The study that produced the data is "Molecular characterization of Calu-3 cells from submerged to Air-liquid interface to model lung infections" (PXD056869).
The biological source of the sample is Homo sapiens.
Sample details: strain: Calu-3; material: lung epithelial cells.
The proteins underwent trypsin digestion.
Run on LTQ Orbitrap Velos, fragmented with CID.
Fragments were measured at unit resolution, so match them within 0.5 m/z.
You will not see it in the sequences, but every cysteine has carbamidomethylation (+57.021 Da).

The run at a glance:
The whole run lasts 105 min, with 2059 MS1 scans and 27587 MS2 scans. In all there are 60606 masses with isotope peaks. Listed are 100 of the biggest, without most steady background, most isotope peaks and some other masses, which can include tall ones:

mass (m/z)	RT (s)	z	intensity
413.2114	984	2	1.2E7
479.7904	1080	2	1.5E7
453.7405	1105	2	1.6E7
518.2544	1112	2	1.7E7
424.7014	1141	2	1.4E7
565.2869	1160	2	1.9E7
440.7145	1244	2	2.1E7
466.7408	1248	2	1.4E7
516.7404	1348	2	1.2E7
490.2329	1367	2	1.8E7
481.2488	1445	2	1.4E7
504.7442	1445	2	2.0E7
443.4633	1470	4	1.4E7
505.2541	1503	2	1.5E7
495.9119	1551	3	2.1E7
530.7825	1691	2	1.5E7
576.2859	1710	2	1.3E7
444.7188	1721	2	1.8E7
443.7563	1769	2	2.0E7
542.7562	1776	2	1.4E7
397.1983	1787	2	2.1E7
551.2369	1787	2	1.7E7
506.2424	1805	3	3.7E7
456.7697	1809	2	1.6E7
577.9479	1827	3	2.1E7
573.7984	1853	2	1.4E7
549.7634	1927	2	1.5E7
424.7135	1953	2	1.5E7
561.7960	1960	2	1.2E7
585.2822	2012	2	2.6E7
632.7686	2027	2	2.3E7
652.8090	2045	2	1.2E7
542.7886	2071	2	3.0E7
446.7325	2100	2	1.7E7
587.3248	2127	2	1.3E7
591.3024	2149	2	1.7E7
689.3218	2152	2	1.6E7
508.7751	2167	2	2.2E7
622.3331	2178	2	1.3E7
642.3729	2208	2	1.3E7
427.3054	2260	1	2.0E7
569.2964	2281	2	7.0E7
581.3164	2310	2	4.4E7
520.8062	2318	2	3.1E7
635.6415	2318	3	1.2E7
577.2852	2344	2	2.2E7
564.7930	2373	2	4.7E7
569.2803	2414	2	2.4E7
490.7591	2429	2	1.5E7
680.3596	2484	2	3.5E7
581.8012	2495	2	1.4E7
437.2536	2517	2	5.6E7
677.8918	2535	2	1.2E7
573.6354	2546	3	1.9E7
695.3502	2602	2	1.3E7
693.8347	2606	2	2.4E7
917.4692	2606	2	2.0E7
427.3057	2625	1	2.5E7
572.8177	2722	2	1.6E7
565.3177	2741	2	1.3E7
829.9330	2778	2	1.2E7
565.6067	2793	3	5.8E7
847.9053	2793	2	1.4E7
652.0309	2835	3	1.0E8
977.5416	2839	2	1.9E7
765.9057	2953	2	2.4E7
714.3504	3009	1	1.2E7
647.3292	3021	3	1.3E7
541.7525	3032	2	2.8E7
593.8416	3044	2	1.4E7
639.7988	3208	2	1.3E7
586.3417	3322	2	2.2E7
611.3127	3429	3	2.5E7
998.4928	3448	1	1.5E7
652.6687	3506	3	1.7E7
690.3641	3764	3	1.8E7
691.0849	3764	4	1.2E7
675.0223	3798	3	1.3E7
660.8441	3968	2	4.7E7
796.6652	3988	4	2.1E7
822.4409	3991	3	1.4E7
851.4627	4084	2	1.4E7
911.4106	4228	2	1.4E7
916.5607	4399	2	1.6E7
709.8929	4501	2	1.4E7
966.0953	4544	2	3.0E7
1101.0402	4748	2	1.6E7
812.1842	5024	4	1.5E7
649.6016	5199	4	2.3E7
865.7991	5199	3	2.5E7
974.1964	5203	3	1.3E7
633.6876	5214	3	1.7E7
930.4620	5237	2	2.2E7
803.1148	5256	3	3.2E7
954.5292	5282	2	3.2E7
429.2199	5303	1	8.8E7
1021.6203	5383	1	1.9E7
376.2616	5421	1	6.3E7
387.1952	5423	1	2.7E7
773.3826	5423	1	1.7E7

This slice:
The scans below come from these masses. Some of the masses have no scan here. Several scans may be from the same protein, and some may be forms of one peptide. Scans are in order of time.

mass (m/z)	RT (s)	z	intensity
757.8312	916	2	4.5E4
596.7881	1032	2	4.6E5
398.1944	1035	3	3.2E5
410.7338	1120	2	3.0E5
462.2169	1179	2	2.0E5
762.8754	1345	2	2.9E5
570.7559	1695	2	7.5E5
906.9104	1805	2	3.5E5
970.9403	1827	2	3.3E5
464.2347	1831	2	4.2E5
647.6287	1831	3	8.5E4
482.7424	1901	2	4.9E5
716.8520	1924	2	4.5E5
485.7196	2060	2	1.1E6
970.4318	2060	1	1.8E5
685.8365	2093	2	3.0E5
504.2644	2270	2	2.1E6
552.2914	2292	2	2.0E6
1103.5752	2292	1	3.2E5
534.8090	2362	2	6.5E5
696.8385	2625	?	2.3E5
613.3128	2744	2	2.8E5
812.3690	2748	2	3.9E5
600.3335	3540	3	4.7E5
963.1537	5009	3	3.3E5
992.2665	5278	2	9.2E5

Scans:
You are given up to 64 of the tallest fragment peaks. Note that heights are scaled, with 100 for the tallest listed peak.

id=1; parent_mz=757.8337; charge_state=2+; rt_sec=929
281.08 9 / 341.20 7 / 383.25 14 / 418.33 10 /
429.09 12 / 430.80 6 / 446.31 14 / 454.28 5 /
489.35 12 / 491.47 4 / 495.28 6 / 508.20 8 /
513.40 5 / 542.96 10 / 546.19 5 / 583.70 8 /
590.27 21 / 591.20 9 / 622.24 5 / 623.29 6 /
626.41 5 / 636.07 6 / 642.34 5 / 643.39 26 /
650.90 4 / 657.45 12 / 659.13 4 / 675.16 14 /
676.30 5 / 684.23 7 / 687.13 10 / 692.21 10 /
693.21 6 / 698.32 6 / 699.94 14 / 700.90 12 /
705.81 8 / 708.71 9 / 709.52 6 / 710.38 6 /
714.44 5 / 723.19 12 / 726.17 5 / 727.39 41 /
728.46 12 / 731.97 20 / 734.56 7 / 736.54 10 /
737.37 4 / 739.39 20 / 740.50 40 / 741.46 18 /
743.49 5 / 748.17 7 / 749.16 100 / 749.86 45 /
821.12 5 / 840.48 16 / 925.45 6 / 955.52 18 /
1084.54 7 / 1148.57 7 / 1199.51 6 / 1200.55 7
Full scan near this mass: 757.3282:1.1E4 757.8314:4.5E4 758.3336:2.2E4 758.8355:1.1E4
Top hit: NSNDEDIHTANER (very high, 99%)
Fragment matches:
749.16 → parent-H2O^2+
727.39 → y6
590.27 → y5
955.52 → y8
840.48 → y7
675.16 → b6
657.45 → y11^2+ or b6-H2O
489.35 → y4
728.46 → y6 isotope
418.33 → y3
542.96 → y9^2+
591.20 → y5 isotope
1084.54 → y9
710.38 → y6-NH3
1199.51 → y10
925.45 → b8
676.30 → b6 isotope

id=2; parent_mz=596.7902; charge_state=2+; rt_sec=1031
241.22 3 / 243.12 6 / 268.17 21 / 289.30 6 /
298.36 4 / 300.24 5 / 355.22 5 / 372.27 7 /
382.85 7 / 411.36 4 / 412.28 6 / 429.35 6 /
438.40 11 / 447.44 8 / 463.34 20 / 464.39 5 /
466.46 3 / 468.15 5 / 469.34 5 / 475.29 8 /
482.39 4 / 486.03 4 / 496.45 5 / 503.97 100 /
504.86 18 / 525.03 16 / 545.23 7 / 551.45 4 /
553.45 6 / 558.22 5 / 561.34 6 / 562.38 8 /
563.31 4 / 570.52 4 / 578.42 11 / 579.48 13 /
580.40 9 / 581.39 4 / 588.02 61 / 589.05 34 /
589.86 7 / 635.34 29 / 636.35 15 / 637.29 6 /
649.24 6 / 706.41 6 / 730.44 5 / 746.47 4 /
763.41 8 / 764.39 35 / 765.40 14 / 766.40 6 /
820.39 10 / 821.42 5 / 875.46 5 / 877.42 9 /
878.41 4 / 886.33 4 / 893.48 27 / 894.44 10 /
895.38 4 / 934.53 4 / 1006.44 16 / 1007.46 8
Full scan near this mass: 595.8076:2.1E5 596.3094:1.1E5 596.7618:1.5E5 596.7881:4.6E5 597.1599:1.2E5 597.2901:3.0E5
Top hit: SVIEEGDCKR (very high, 99%)
Fragment matches:
503.97 → y8^2+
588.02 → parent-H2O^2+
764.39 → y6
635.34 → y5
893.48 → y7
463.34 → y3
1006.44 → y8
636.35 → y5 isotope
765.40 → y6 isotope
578.42 → y4
438.40 → y7-H2O^2+
894.44 → y7 isotope
1007.46 → y8 isotope
429.35 → b4
561.34 → y4-NH3
464.39 → y3 isotope
300.24 → b3
730.44 → b7
875.46 → y7-H2O
411.36 → b4-H2O
746.47 → y6-H2O

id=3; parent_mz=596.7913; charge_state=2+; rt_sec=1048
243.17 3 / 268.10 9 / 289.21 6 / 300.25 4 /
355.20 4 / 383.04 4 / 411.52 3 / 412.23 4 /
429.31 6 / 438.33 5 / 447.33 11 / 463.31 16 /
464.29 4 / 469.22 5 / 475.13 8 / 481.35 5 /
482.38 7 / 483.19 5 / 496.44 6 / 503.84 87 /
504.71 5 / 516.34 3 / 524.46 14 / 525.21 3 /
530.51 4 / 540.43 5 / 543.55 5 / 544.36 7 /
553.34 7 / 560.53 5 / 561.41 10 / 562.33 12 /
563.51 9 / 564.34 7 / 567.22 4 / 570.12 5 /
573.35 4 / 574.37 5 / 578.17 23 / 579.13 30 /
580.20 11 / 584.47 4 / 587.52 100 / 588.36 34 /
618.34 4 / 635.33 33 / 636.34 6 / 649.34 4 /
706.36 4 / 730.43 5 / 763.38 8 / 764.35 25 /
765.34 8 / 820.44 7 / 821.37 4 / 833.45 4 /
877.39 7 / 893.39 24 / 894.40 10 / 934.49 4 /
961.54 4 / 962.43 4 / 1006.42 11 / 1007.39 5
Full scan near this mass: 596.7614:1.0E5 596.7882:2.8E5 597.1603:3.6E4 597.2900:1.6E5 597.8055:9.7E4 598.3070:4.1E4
Same precursor as scan 2 and at about the same time. Shared peaks include that scan's b7, y3, y4, y5, y6, y7, y8 and y8^2+.
Top hit: SVIEEGDCKR (very high, 99%)
Fragment matches:
587.52 → parent-H2O^2+
503.84 → y8^2+
635.33 → y5
764.35 → y6
893.39 → y7
578.17 → y4
463.31 → y3
1006.42 → y8
447.33 → y7^2+
894.40 → y7 isotope
765.34 → y6 isotope
636.34 → y5 isotope
429.31 → b4
730.43 → b7
1007.39 → y8 isotope
464.29 → y3 isotope
618.34 → y5-NH3
300.25 → b3

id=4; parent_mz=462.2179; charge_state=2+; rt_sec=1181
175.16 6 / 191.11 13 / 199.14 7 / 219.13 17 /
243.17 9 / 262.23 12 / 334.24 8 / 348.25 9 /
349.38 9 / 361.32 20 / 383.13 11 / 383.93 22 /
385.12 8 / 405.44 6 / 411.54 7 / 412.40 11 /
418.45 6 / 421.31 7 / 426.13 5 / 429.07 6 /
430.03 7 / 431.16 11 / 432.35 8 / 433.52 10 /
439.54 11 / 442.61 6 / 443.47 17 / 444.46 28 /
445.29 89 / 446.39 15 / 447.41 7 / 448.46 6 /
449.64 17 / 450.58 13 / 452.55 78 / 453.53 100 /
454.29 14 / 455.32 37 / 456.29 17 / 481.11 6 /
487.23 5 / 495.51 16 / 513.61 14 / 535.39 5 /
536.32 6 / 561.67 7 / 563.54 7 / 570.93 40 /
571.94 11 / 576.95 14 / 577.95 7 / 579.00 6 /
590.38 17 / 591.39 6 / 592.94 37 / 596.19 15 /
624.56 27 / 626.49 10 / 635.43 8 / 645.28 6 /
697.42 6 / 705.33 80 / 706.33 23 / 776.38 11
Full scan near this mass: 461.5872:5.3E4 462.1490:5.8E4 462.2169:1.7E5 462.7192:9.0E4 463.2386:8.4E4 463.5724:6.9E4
Top hit: FADNDVSR (very high, 99%)
Fragment matches:
453.53 → parent-H2O^2+
705.33 → y6
706.33 → y6 isotope
361.32 → y3
219.13 → b2
590.38 → y5
191.11 → a2
262.23 → y2
431.16 → b4-NH3
776.38 → y7
334.24 → b3
591.39 → y5 isotope
175.16 → y1
645.28 → b6-NH3

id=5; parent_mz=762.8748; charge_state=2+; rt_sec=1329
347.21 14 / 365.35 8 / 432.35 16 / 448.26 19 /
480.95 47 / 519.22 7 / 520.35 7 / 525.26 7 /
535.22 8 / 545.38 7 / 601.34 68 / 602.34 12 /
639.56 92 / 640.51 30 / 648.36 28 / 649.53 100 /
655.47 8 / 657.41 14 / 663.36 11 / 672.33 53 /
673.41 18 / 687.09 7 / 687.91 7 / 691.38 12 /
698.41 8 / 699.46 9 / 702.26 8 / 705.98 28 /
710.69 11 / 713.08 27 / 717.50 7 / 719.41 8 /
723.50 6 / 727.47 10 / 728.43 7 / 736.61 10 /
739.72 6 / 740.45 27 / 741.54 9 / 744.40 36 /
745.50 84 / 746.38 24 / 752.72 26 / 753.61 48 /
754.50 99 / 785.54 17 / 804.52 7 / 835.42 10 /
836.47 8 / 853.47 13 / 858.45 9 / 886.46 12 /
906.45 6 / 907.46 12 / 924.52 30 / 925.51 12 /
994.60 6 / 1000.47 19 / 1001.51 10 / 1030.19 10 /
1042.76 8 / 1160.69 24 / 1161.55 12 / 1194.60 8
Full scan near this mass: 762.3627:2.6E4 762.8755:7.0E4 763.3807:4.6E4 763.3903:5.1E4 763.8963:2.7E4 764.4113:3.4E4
Top hit: NIHCNTIAPNAGSR (very high, 99%)
Fragment matches:
649.53 → y12^2+
601.34 → y6
672.33 → y7
753.61 → parent-H2O^2+
924.52 → b8
705.98 → y13^2+
740.45 → b6
1160.69 → y11
1000.47 → y10
673.41 → y7 isotope
785.54 → y8
347.21 → b3-H2O
853.47 → b7
1161.55 → y11 isotope
925.51 → b8 isotope
907.46 → b8-NH3
886.46 → y9
602.34 → y6 isotope
835.42 → b7-H2O
1001.51 → y10 isotope
741.54 → b6 isotope
365.35 → b3
655.47 → y7-NH3
525.26 → b4
723.50 → b6-NH3
906.45 → b8-H2O

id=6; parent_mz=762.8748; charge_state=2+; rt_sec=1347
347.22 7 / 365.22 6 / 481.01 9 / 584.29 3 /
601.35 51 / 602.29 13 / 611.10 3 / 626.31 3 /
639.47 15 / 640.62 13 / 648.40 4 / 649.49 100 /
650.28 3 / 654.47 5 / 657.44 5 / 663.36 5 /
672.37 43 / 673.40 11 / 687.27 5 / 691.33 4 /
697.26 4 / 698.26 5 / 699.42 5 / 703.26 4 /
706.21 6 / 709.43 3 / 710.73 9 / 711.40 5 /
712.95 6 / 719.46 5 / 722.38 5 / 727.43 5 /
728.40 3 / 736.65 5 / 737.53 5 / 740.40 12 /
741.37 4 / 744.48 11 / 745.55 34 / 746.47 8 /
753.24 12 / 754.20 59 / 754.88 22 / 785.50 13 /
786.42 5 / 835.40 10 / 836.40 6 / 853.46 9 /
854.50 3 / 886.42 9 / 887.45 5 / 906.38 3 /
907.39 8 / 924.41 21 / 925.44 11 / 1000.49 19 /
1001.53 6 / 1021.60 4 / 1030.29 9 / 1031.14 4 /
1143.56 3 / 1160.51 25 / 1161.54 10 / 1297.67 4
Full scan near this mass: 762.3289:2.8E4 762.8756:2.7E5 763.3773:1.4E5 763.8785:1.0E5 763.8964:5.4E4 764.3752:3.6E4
Same precursor as scan 5 and at about the same time. Recurring here: scan 5's b8, y6, y7, y8, y9, y10, y11 and y12^2+.
Top hit: NIHCNTIAPNAGSR (very high, 99%)
Fragment matches:
649.49 → y12^2+
754.20 → parent-H2O^2+
601.35 → y6
672.37 → y7
1160.51 → y11
924.41 → b8
1000.49 → y10
639.47 → b5
602.29 → y6 isotope
785.50 → y8
740.40 → b6
925.44 → b8 isotope
673.40 → y7 isotope
1161.54 → y11 isotope
835.40 → b7-H2O
853.46 → b7
886.42 → y9
907.39 → b8-NH3
347.22 → b3-H2O
1001.53 → y10 isotope
365.22 → b3
786.42 → y8 isotope
654.47 → y7-H2O
887.45 → y9 isotope
722.38 → b6-H2O
741.37 → b6 isotope
1021.60 → b9
1297.67 → y12
854.50 → b7 isotope
1143.56 → y11-NH3
906.38 → b8-H2O
584.29 → y6-NH3

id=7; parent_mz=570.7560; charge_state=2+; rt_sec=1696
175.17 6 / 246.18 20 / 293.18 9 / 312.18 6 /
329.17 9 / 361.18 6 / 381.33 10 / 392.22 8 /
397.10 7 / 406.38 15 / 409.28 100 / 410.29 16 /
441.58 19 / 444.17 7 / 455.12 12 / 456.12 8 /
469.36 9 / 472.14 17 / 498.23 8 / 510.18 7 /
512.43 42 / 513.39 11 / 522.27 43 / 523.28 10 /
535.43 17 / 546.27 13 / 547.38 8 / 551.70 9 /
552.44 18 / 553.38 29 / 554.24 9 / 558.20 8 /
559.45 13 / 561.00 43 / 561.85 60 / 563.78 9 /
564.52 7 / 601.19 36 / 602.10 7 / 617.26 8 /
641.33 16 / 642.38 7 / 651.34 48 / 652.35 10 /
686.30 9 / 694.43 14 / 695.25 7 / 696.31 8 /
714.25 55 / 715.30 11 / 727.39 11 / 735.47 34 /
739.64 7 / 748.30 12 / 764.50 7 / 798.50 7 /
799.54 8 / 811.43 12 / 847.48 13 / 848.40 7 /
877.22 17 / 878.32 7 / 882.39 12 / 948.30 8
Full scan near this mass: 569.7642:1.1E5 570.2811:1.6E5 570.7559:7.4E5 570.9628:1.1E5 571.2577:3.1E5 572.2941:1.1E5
Top hit: EEACEIYAR (very high, 99%)
Fragment matches:
409.28 → y3
561.85 → parent-H2O^2+
714.25 → b6-H2O
651.34 → y5
522.27 → y4
601.19 → b5-H2O
246.18 → y2
472.14 → b4-H2O
410.29 → y3 isotope
406.38 → y6^2+
811.43 → y6
882.39 → y7
715.30 → b6-H2O isotope
523.28 → y4 isotope
652.35 → y5 isotope
948.30 → b8-H2O
392.22 → y3-NH3
602.10 → b5-H2O isotope
312.18 → b3-H2O
175.17 → y1

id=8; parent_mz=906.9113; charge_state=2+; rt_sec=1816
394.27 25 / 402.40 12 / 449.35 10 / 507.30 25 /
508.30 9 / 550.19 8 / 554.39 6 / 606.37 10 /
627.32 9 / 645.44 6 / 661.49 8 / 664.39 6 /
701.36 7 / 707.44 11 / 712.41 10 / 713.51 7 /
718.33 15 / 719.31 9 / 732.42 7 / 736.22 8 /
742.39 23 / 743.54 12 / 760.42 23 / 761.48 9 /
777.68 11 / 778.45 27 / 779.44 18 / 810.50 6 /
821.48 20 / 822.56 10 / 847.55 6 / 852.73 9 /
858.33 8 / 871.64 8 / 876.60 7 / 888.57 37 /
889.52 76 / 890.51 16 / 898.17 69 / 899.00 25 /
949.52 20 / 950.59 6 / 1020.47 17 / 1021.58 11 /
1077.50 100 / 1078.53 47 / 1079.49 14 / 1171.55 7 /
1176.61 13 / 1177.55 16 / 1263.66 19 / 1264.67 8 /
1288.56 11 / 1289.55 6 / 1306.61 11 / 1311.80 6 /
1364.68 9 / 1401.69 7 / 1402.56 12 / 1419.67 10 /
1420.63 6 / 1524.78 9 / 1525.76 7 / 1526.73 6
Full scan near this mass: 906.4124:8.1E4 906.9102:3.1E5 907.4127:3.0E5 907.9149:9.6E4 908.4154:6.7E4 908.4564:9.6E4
Top hit: CQCTSVGAQNTVICSK (very high, 99%)
Fragment matches:
1077.50 → y10
898.17 → parent-H2O^2+
1078.53 → y10 isotope
507.30 → y4
394.27 → y3
949.52 → y8
821.48 → y7
1263.66 → y12
1020.47 → y9
718.33 → b6-H2O
1176.61 → y11
1402.56 → b13-NH3
1288.56 → b12-H2O
707.44 → y6
1021.58 → y9 isotope
1306.61 → b12
1419.67 → b13
606.37 → y5
822.56 → y7 isotope
1524.78 → y14
1364.68 → y13
508.30 → y4 isotope
550.19 → b4
736.22 → b6
1264.67 → y12 isotope
1401.69 → b13-H2O
1525.76 → y14 isotope
1420.63 → b13 isotope
950.59 → y8 isotope

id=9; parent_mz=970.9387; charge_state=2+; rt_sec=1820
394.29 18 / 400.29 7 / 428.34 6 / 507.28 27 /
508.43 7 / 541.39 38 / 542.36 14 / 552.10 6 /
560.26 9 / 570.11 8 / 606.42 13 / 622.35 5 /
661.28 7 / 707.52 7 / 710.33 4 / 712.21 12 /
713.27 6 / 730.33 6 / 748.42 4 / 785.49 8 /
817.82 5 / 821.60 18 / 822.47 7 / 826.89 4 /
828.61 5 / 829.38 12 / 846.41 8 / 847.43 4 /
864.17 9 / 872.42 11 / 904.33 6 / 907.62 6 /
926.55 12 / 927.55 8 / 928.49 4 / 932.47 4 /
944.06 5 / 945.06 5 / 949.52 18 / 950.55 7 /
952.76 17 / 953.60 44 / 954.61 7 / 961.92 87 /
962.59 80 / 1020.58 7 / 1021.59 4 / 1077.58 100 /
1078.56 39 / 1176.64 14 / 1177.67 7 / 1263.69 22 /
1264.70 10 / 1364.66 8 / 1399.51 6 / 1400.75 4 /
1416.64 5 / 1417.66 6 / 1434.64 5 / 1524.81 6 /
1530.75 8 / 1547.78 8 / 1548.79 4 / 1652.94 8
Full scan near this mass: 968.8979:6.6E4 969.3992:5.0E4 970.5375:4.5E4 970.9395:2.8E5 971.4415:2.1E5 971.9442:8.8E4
Against scan 8, the neutral mass is about 128.05 Da heavier. The peaks in common include that scan's y7, y8, y9, y10, y11, y12, y13 and y14. Moved by the same mass: that scan's b12 to 1434.64 (b13 here), b13 to 1547.78 (b14 here).
Top hit: QCQCTSVGAQNTVICSK (very high, 99%)
Fragment matches:
1077.58 → y10
961.92 → parent-H2O^2+
1078.56 → y10 isotope
507.28 → y4
1263.69 → y12
821.60 → y7
949.52 → y8
394.29 → y3
1176.64 → y11
606.42 → y5
1264.70 → y12 isotope
560.26 → b4-NH3
846.41 → b7-H2O
1652.94 → y15
1530.75 → b14-NH3
1547.78 → b14
1364.66 → y13
822.47 → y7 isotope
508.43 → y4 isotope
1177.67 → y11 isotope
1020.58 → y9
661.28 → b5-NH3
950.55 → y8 isotope
400.29 → b3-NH3
707.52 → y6
1417.66 → b13-NH3
1524.81 → y14
904.33 → b8-NH3
1434.64 → b13
1416.64 → b13-H2O
826.89 → y15^2+
1021.59 → y9 isotope
932.47 → y8-NH3
748.42 → b6-NH3
1548.79 → b14 isotope

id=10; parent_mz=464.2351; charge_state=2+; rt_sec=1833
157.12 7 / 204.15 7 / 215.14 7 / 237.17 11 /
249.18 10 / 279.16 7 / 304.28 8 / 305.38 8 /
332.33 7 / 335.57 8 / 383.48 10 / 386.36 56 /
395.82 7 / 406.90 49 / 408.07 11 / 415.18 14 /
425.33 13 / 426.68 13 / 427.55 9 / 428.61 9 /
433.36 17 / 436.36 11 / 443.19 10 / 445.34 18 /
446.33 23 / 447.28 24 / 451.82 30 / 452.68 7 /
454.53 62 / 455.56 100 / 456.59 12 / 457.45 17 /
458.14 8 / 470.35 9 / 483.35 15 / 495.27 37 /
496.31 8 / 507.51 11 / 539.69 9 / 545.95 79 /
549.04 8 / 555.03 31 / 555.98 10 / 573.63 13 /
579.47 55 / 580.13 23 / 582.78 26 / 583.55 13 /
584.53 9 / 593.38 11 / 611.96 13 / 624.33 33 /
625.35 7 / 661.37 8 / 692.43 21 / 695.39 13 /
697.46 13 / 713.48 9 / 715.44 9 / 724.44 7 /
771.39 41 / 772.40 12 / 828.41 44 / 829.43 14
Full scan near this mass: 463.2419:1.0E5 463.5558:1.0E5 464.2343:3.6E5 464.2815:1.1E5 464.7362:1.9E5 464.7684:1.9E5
Top hit: VGFEYQGK (very high, 99%)
Fragment matches:
455.56 → parent-H2O^2+
386.36 → y6^2+
828.41 → y7
771.39 → y6
495.27 → y4
624.33 → y5
433.36 → b4
415.18 → b4-H2O
829.43 → y7 isotope
772.40 → y6 isotope
304.28 → b3
496.31 → y4 isotope
625.35 → y5 isotope
724.44 → b6
157.12 → b2
204.15 → y2
332.33 → y3

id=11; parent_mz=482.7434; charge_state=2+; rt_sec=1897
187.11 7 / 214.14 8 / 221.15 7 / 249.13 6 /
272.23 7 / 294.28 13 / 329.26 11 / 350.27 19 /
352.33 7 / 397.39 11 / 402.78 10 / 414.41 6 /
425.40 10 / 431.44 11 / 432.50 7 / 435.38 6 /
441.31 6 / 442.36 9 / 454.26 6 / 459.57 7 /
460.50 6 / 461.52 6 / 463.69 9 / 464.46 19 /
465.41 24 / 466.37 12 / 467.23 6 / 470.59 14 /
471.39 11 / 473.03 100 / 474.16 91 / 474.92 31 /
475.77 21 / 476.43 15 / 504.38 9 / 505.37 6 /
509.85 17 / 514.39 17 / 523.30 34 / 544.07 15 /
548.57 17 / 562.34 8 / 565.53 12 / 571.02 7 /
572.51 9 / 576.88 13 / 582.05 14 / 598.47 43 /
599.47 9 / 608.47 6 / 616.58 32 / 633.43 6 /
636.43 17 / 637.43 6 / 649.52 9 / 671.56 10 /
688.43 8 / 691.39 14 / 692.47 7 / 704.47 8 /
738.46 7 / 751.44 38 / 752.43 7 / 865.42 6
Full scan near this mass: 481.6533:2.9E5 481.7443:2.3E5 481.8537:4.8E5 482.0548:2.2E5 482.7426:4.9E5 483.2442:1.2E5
Top hit: VNDLGGDFK (very high, 99%)
Fragment matches:
751.44 → y7
523.30 → y5
636.43 → y6
294.28 → y2
329.26 → b3
442.36 → b4
214.14 → b2
752.43 → y7 isotope
865.42 → y8
637.43 → y6 isotope
414.41 → a4

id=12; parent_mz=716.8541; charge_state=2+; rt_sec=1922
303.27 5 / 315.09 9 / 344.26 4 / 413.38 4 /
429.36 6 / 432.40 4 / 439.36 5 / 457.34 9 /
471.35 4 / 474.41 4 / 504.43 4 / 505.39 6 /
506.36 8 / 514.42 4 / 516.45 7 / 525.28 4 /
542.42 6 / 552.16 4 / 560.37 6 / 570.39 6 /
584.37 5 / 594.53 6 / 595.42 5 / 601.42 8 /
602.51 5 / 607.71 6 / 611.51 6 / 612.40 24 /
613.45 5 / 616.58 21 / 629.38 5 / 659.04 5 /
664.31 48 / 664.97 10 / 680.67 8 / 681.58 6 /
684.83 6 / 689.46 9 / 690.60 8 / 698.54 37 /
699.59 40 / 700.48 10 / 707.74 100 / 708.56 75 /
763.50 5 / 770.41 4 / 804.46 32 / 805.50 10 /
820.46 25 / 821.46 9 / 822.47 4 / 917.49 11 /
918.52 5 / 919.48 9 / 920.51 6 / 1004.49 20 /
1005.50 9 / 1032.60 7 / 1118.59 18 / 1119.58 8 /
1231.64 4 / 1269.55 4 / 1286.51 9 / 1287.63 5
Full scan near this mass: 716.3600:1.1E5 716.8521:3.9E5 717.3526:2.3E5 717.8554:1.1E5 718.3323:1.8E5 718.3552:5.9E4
Top hit: SNLNSLDEQEGVK (very high, 99%)
Fragment matches:
707.74 → parent-H2O^2+
804.46 → y7
612.40 → b6-NH3
616.58 → y11^2+
1004.49 → y9
1118.59 → y10
917.49 → y8
805.50 → y7 isotope
1005.50 → y9 isotope
1286.51 → b12
689.46 → y6
315.09 → b3
601.42 → a6
1119.58 → y10 isotope
516.45 → b5
542.42 → y5-H2O
560.37 → y5
429.36 → b4
1287.63 → b12 isotope
629.38 → b6
303.27 → y3
918.52 → y8 isotope
613.45 → b6-NH3 isotope
1231.64 → y11
1269.55 → b12-NH3
432.40 → y4

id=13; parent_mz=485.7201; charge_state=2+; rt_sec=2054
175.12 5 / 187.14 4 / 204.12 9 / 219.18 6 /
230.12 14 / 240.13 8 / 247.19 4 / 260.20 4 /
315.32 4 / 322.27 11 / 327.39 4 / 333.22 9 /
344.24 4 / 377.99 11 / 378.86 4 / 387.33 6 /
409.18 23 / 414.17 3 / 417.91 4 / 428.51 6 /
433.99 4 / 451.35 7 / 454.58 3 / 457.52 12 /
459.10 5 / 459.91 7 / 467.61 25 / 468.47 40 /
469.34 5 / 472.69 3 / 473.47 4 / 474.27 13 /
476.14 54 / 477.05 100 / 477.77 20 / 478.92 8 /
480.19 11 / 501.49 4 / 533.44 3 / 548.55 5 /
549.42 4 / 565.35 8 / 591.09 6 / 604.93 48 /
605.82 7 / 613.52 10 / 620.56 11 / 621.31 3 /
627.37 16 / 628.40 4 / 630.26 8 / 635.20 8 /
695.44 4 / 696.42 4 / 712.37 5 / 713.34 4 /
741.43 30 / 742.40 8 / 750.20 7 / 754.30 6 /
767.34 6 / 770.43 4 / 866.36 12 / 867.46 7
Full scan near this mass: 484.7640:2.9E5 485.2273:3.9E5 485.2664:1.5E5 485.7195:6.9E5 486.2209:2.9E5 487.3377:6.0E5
Top hit: NDNFFEGK (very high, 99%)
Fragment matches:
477.05 → parent-H2O^2+
741.43 → y6
627.37 → y5
230.12 → b2
474.27 → b4-NH3
480.19 → y4
333.22 → y3
204.12 → y2
742.40 → y6 isotope
767.34 → b6
187.14 → y2-NH3
344.24 → b3
628.40 → y5 isotope
621.31 → b5-NH3

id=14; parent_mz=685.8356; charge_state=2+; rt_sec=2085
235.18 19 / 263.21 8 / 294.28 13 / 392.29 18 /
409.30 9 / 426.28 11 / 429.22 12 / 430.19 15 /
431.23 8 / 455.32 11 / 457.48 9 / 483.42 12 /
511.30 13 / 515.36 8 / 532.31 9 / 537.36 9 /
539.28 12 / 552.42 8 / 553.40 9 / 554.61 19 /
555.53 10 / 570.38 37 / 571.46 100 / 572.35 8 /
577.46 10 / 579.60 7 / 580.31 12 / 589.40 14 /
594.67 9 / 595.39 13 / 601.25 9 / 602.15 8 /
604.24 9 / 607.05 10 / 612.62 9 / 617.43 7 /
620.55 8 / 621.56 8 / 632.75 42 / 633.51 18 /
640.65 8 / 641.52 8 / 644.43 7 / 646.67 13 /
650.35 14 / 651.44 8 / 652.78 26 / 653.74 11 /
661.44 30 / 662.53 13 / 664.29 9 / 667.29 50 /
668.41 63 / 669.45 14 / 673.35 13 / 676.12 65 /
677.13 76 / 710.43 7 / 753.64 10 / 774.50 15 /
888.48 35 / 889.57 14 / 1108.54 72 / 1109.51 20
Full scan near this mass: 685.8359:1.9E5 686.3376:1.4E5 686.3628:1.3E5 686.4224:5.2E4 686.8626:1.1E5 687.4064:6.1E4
Top hit: YVGYNIEQEQK (very high, 99%)
Fragment matches:
677.13 → parent-H2O^2+
1108.54 → y9
888.48 → y7
661.44 → y5
1109.51 → y9 isotope
235.18 → a2
774.50 → y6
889.57 → y7 isotope
662.53 → y5 isotope
580.31 → b5-NH3
483.42 → b4
455.32 → a4
532.31 → y4
515.36 → y4-NH3
263.21 → b2
710.43 → b6
644.43 → y5-NH3

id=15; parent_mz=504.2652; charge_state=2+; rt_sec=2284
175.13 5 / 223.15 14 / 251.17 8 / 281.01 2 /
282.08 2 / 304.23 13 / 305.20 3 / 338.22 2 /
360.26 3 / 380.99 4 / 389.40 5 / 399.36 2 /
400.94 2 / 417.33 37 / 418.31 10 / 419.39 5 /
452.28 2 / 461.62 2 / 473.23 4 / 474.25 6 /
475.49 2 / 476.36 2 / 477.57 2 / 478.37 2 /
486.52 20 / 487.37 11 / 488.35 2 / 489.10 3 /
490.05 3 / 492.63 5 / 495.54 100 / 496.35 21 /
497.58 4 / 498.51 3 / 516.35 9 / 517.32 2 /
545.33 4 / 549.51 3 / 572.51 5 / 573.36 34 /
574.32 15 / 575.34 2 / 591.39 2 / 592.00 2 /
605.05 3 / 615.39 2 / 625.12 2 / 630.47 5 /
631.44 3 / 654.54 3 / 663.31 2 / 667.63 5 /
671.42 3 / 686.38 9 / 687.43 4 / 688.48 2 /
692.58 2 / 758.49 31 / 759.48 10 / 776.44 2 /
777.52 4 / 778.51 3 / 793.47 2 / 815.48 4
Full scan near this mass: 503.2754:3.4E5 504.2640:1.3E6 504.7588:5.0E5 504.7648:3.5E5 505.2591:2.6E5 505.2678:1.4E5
Top hit: ETFNVIER (very high, 99%)
Fragment matches:
495.54 → parent-H2O^2+
417.33 → y3
573.36 → b5-H2O
304.23 → y2
418.31 → y3 isotope
686.38 → b6-H2O
516.35 → y4
474.25 → b4-H2O
630.47 → y5
175.13 → y1
815.48 → b7-H2O
777.52 → y6
631.44 → y5 isotope
360.26 → b3-H2O
399.36 → y3-H2O
591.39 → b5
517.32 → y4 isotope

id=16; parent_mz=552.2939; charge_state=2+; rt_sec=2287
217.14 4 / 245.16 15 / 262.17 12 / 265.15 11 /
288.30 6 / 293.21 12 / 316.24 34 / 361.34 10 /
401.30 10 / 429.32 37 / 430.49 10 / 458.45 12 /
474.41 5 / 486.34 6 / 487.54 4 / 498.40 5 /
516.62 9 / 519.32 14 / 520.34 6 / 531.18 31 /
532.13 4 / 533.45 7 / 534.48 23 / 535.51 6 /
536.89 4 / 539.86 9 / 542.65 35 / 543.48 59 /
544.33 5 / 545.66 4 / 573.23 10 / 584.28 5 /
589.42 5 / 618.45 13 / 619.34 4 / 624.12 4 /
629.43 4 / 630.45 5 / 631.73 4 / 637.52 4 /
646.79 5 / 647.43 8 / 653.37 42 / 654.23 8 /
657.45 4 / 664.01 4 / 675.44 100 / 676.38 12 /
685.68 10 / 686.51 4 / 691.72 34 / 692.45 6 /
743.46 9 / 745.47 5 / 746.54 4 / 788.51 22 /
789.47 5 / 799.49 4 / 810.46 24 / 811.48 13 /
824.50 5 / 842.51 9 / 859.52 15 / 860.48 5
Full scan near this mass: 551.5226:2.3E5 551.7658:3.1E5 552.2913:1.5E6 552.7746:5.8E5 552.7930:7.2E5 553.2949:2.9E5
Top hit: DEALGSGLVSR (very high, 99%)
Fragment matches:
675.44 → y7
543.48 → parent-H2O^2+
429.32 → b4
316.24 → b3
788.51 → y8
859.52 → y9
245.16 → b2
618.45 → y6
676.38 → y7 isotope
262.17 → y2
361.34 → y3
573.23 → b6
401.30 → a4
743.46 → b8
842.51 → b9
486.34 → b5
288.30 → a3
824.50 → b9-H2O
474.41 → y4
630.45 → b7
789.47 → y8 isotope
860.48 → y9 isotope
657.45 → y7-H2O
619.34 → y6 isotope
217.14 → a2

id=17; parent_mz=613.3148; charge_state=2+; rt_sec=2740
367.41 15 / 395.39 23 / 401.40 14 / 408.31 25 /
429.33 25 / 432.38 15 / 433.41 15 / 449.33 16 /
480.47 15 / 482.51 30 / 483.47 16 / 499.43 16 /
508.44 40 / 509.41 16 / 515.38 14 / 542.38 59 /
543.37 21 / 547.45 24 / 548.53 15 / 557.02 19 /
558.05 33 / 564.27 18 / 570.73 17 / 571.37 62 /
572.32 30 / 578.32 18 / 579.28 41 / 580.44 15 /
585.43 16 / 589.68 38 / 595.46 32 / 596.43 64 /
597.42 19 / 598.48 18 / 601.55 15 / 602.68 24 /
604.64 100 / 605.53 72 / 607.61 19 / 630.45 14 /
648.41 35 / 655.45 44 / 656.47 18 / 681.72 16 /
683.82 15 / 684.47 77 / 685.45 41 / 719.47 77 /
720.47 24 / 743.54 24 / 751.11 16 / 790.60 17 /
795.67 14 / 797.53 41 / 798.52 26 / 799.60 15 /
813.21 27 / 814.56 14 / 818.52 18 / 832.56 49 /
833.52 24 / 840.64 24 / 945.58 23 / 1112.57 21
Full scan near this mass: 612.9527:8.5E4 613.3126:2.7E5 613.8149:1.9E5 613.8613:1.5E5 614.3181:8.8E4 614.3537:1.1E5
Top hit: AEDLILYCTK (low, 50%); or other (low, 50%)
Fragment matches:
604.64 → parent-H2O^2+
684.47 → y5
571.37 → y4
542.38 → b5
655.45 → b6
685.45 → y5 isotope
797.53 → y6
572.32 → y4 isotope
798.52 → y6 isotope
408.31 → y3
429.33 → b4
543.37 → b5 isotope
818.52 → b7
656.47 → b6 isotope
401.40 → a4

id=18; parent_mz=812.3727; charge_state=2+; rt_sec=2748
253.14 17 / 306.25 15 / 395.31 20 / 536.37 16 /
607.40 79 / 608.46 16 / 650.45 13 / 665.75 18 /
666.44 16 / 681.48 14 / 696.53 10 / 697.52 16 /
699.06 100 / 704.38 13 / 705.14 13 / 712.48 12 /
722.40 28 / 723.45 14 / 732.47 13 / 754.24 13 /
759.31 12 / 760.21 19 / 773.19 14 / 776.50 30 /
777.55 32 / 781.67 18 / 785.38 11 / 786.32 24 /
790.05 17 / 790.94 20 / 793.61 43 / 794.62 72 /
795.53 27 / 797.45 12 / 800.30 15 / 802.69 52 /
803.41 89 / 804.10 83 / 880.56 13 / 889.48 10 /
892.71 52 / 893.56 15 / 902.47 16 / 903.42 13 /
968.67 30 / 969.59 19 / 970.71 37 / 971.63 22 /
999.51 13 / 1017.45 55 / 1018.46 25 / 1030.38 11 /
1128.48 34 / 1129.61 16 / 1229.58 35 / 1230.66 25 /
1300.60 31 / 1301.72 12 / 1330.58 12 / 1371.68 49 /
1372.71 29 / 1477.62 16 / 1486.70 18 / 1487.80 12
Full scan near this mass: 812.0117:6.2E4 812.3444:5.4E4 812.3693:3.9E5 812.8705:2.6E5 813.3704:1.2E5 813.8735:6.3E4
Top hit: HDAATCFVDAGNAFK (very high, 99%)
Fragment matches:
803.41 → parent-H2O^2+
607.40 → y6
1017.45 → b9
1371.68 → y13
1229.58 → y11
1128.48 → y10
1300.60 → y12
968.67 → y9
1372.71 → y13 isotope
722.40 → y7
1230.66 → y11 isotope
1018.46 → b9 isotope
395.31 → b4
969.59 → y9 isotope
1486.70 → y14
253.14 → b2
902.47 → b8
1477.62 → b14
1129.61 → y10 isotope
536.37 → y5
608.46 → y6 isotope
306.25 → b3-H2O
723.45 → y7 isotope
704.38 → y7-H2O
999.51 → b9-H2O
1301.72 → y12 isotope
1330.58 → b13
1487.80 → y14 isotope
785.38 → b7-H2O

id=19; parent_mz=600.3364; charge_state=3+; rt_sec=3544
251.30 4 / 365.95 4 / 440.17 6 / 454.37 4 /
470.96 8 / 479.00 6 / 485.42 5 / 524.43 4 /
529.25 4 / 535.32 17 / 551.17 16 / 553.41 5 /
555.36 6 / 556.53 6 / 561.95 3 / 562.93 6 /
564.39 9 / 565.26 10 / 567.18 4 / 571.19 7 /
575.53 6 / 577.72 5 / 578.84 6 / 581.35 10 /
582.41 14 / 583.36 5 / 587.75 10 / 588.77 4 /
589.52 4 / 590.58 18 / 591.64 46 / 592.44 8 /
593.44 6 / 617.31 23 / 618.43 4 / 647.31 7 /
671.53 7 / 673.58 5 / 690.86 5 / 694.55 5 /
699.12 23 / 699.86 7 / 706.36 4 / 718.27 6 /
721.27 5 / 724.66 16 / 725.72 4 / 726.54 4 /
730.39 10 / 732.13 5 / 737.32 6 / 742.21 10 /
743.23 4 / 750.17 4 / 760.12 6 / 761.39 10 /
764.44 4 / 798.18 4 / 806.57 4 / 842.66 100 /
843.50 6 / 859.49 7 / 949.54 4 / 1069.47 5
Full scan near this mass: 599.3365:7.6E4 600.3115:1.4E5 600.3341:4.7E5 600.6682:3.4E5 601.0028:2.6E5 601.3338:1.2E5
Top hit: VLHGEQYLELYKPLP (very high, 99%)
Fragment matches:
842.66 → b14^2+
591.64 → b10^2+
617.31 → y5
535.32 → b9^2+
730.39 → y6
470.96 → b8^2+
647.31 → b6-NH3
859.49 → y7
737.32 → b12^2+
1069.47 → b9
618.43 → y5 isotope
454.37 → y4

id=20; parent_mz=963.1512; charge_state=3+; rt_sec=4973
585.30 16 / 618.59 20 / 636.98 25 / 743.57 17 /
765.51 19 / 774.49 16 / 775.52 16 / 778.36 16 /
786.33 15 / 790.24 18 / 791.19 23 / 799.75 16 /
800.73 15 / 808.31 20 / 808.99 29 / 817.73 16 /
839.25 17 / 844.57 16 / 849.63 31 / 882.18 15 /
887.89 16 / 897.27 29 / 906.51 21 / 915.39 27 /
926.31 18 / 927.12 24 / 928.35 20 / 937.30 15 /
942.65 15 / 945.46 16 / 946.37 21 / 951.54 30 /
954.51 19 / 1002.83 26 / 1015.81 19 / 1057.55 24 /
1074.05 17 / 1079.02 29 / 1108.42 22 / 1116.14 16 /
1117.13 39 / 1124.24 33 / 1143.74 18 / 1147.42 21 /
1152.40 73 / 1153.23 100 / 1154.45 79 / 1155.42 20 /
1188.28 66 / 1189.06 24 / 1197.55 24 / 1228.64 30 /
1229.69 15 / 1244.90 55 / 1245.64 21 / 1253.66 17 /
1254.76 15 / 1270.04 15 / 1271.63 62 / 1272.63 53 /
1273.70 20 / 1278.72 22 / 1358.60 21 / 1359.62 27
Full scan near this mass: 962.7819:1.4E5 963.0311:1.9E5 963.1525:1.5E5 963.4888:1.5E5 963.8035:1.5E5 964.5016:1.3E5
Top hit: TSQTWHGGIATIFQ(deam)SPGDEVWGVVWK (very low, 30%); or TSQTWHGGIATIFQSPGDEVWGVVWK via the M+1 peak (very low, 15%); or TSQ(deam)TWHGGIATIFQSPGDEVWGVVWK (very low, 10%); or other (low, 45%)
Fragment matches (first sequence):
1271.63 → y11
1272.63 → y11 isotope
1228.64 → b23^2+
808.99 → b15^2+ or y14-H2O^2+
1057.55 → b20^2+
1358.60 → y12
765.51 → b14^2+
1074.05 → y20^2+
1253.66 → b12
774.49 → y6
1254.76 → b12 isotope

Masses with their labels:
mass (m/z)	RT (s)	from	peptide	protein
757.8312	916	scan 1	NSNDEDIHTANER	ASL
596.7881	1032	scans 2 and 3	SVIEEGDCKR	PYGB
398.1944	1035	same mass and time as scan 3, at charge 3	SVIEEGDCKR	PYGB
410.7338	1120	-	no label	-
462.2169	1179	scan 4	FADNDVSR	HSD17B4
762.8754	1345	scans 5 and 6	NIHCNTIAPNAGSR	HSD17B4
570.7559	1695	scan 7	EEACEIYAR	NAPA
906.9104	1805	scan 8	CQCTSVGAQNTVICSK	EPCAM
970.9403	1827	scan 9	QCQCTSVGAQNTVICSK	EPCAM
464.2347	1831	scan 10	VGFEYQGK	CTTN
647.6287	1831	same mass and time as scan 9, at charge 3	QCQCTSVGAQNTVICSK	EPCAM
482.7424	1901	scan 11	VNDLGGDFK	HSD17B4
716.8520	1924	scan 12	SNLNSLDEQEGVK	GGCT
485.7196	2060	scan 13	NDNFFEGK	PYGB (or a close relative)
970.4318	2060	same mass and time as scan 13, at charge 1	NDNFFEGK	PYGB (or a close relative)
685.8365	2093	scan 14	YVGYNIEQEQK	ACTR2
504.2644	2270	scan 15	ETFNVIER	ECH1
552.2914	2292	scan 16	DEALGSGLVSR	ECH1
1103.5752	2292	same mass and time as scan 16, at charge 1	DEALGSGLVSR	ECH1
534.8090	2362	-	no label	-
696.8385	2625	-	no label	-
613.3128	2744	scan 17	AEDLILYCTK (uncertain)	ASL, if the peptide is right
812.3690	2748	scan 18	HDAATCFVDAGNAFK	NAPA
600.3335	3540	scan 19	VLHGEQYLELYKPLP	HSD17B4
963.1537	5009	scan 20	TSQTWHGGIATIFQ(deam)SPGDEVWGVVWK (only a guess)	GGCT, if the peptide is right
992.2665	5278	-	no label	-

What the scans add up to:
- Scans 2, 3 and 13: 2 peptides of Glycogen phosphorylase, brain form (PYGB, P11216). These scans cover residues 283-290 and 430-439 of its 843 residues. 1 of the peptides could also come from a close relative.
- Scans 4, 5, 6, 11 and 19: 4 peptides of Peroxisomal multifunctional enzyme type 2 (HSD17B4, P51659). These scans cover residues 38-46, 186-199, 404-418 and 548-555 of its 736 residues.
- Scans 7 and 18: 2 peptides of Alpha-soluble NSF attachment protein (NAPA, P54920). These scans cover residues 39-47 and 79-93 of its 295 residues.
- Scans 8 and 9: 2 peptides of Epithelial cell adhesion molecule (EPCAM, P16422). These scans cover residues 45-61 of its 314 residues.
- Scans 15 and 16: 2 peptides of Delta(3,5)-Delta(2,4)-dienoyl-CoA isomerase, mitochondrial (ECH1, Q13011). These scans cover residues 151-158 and 235-245 of its 328 residues.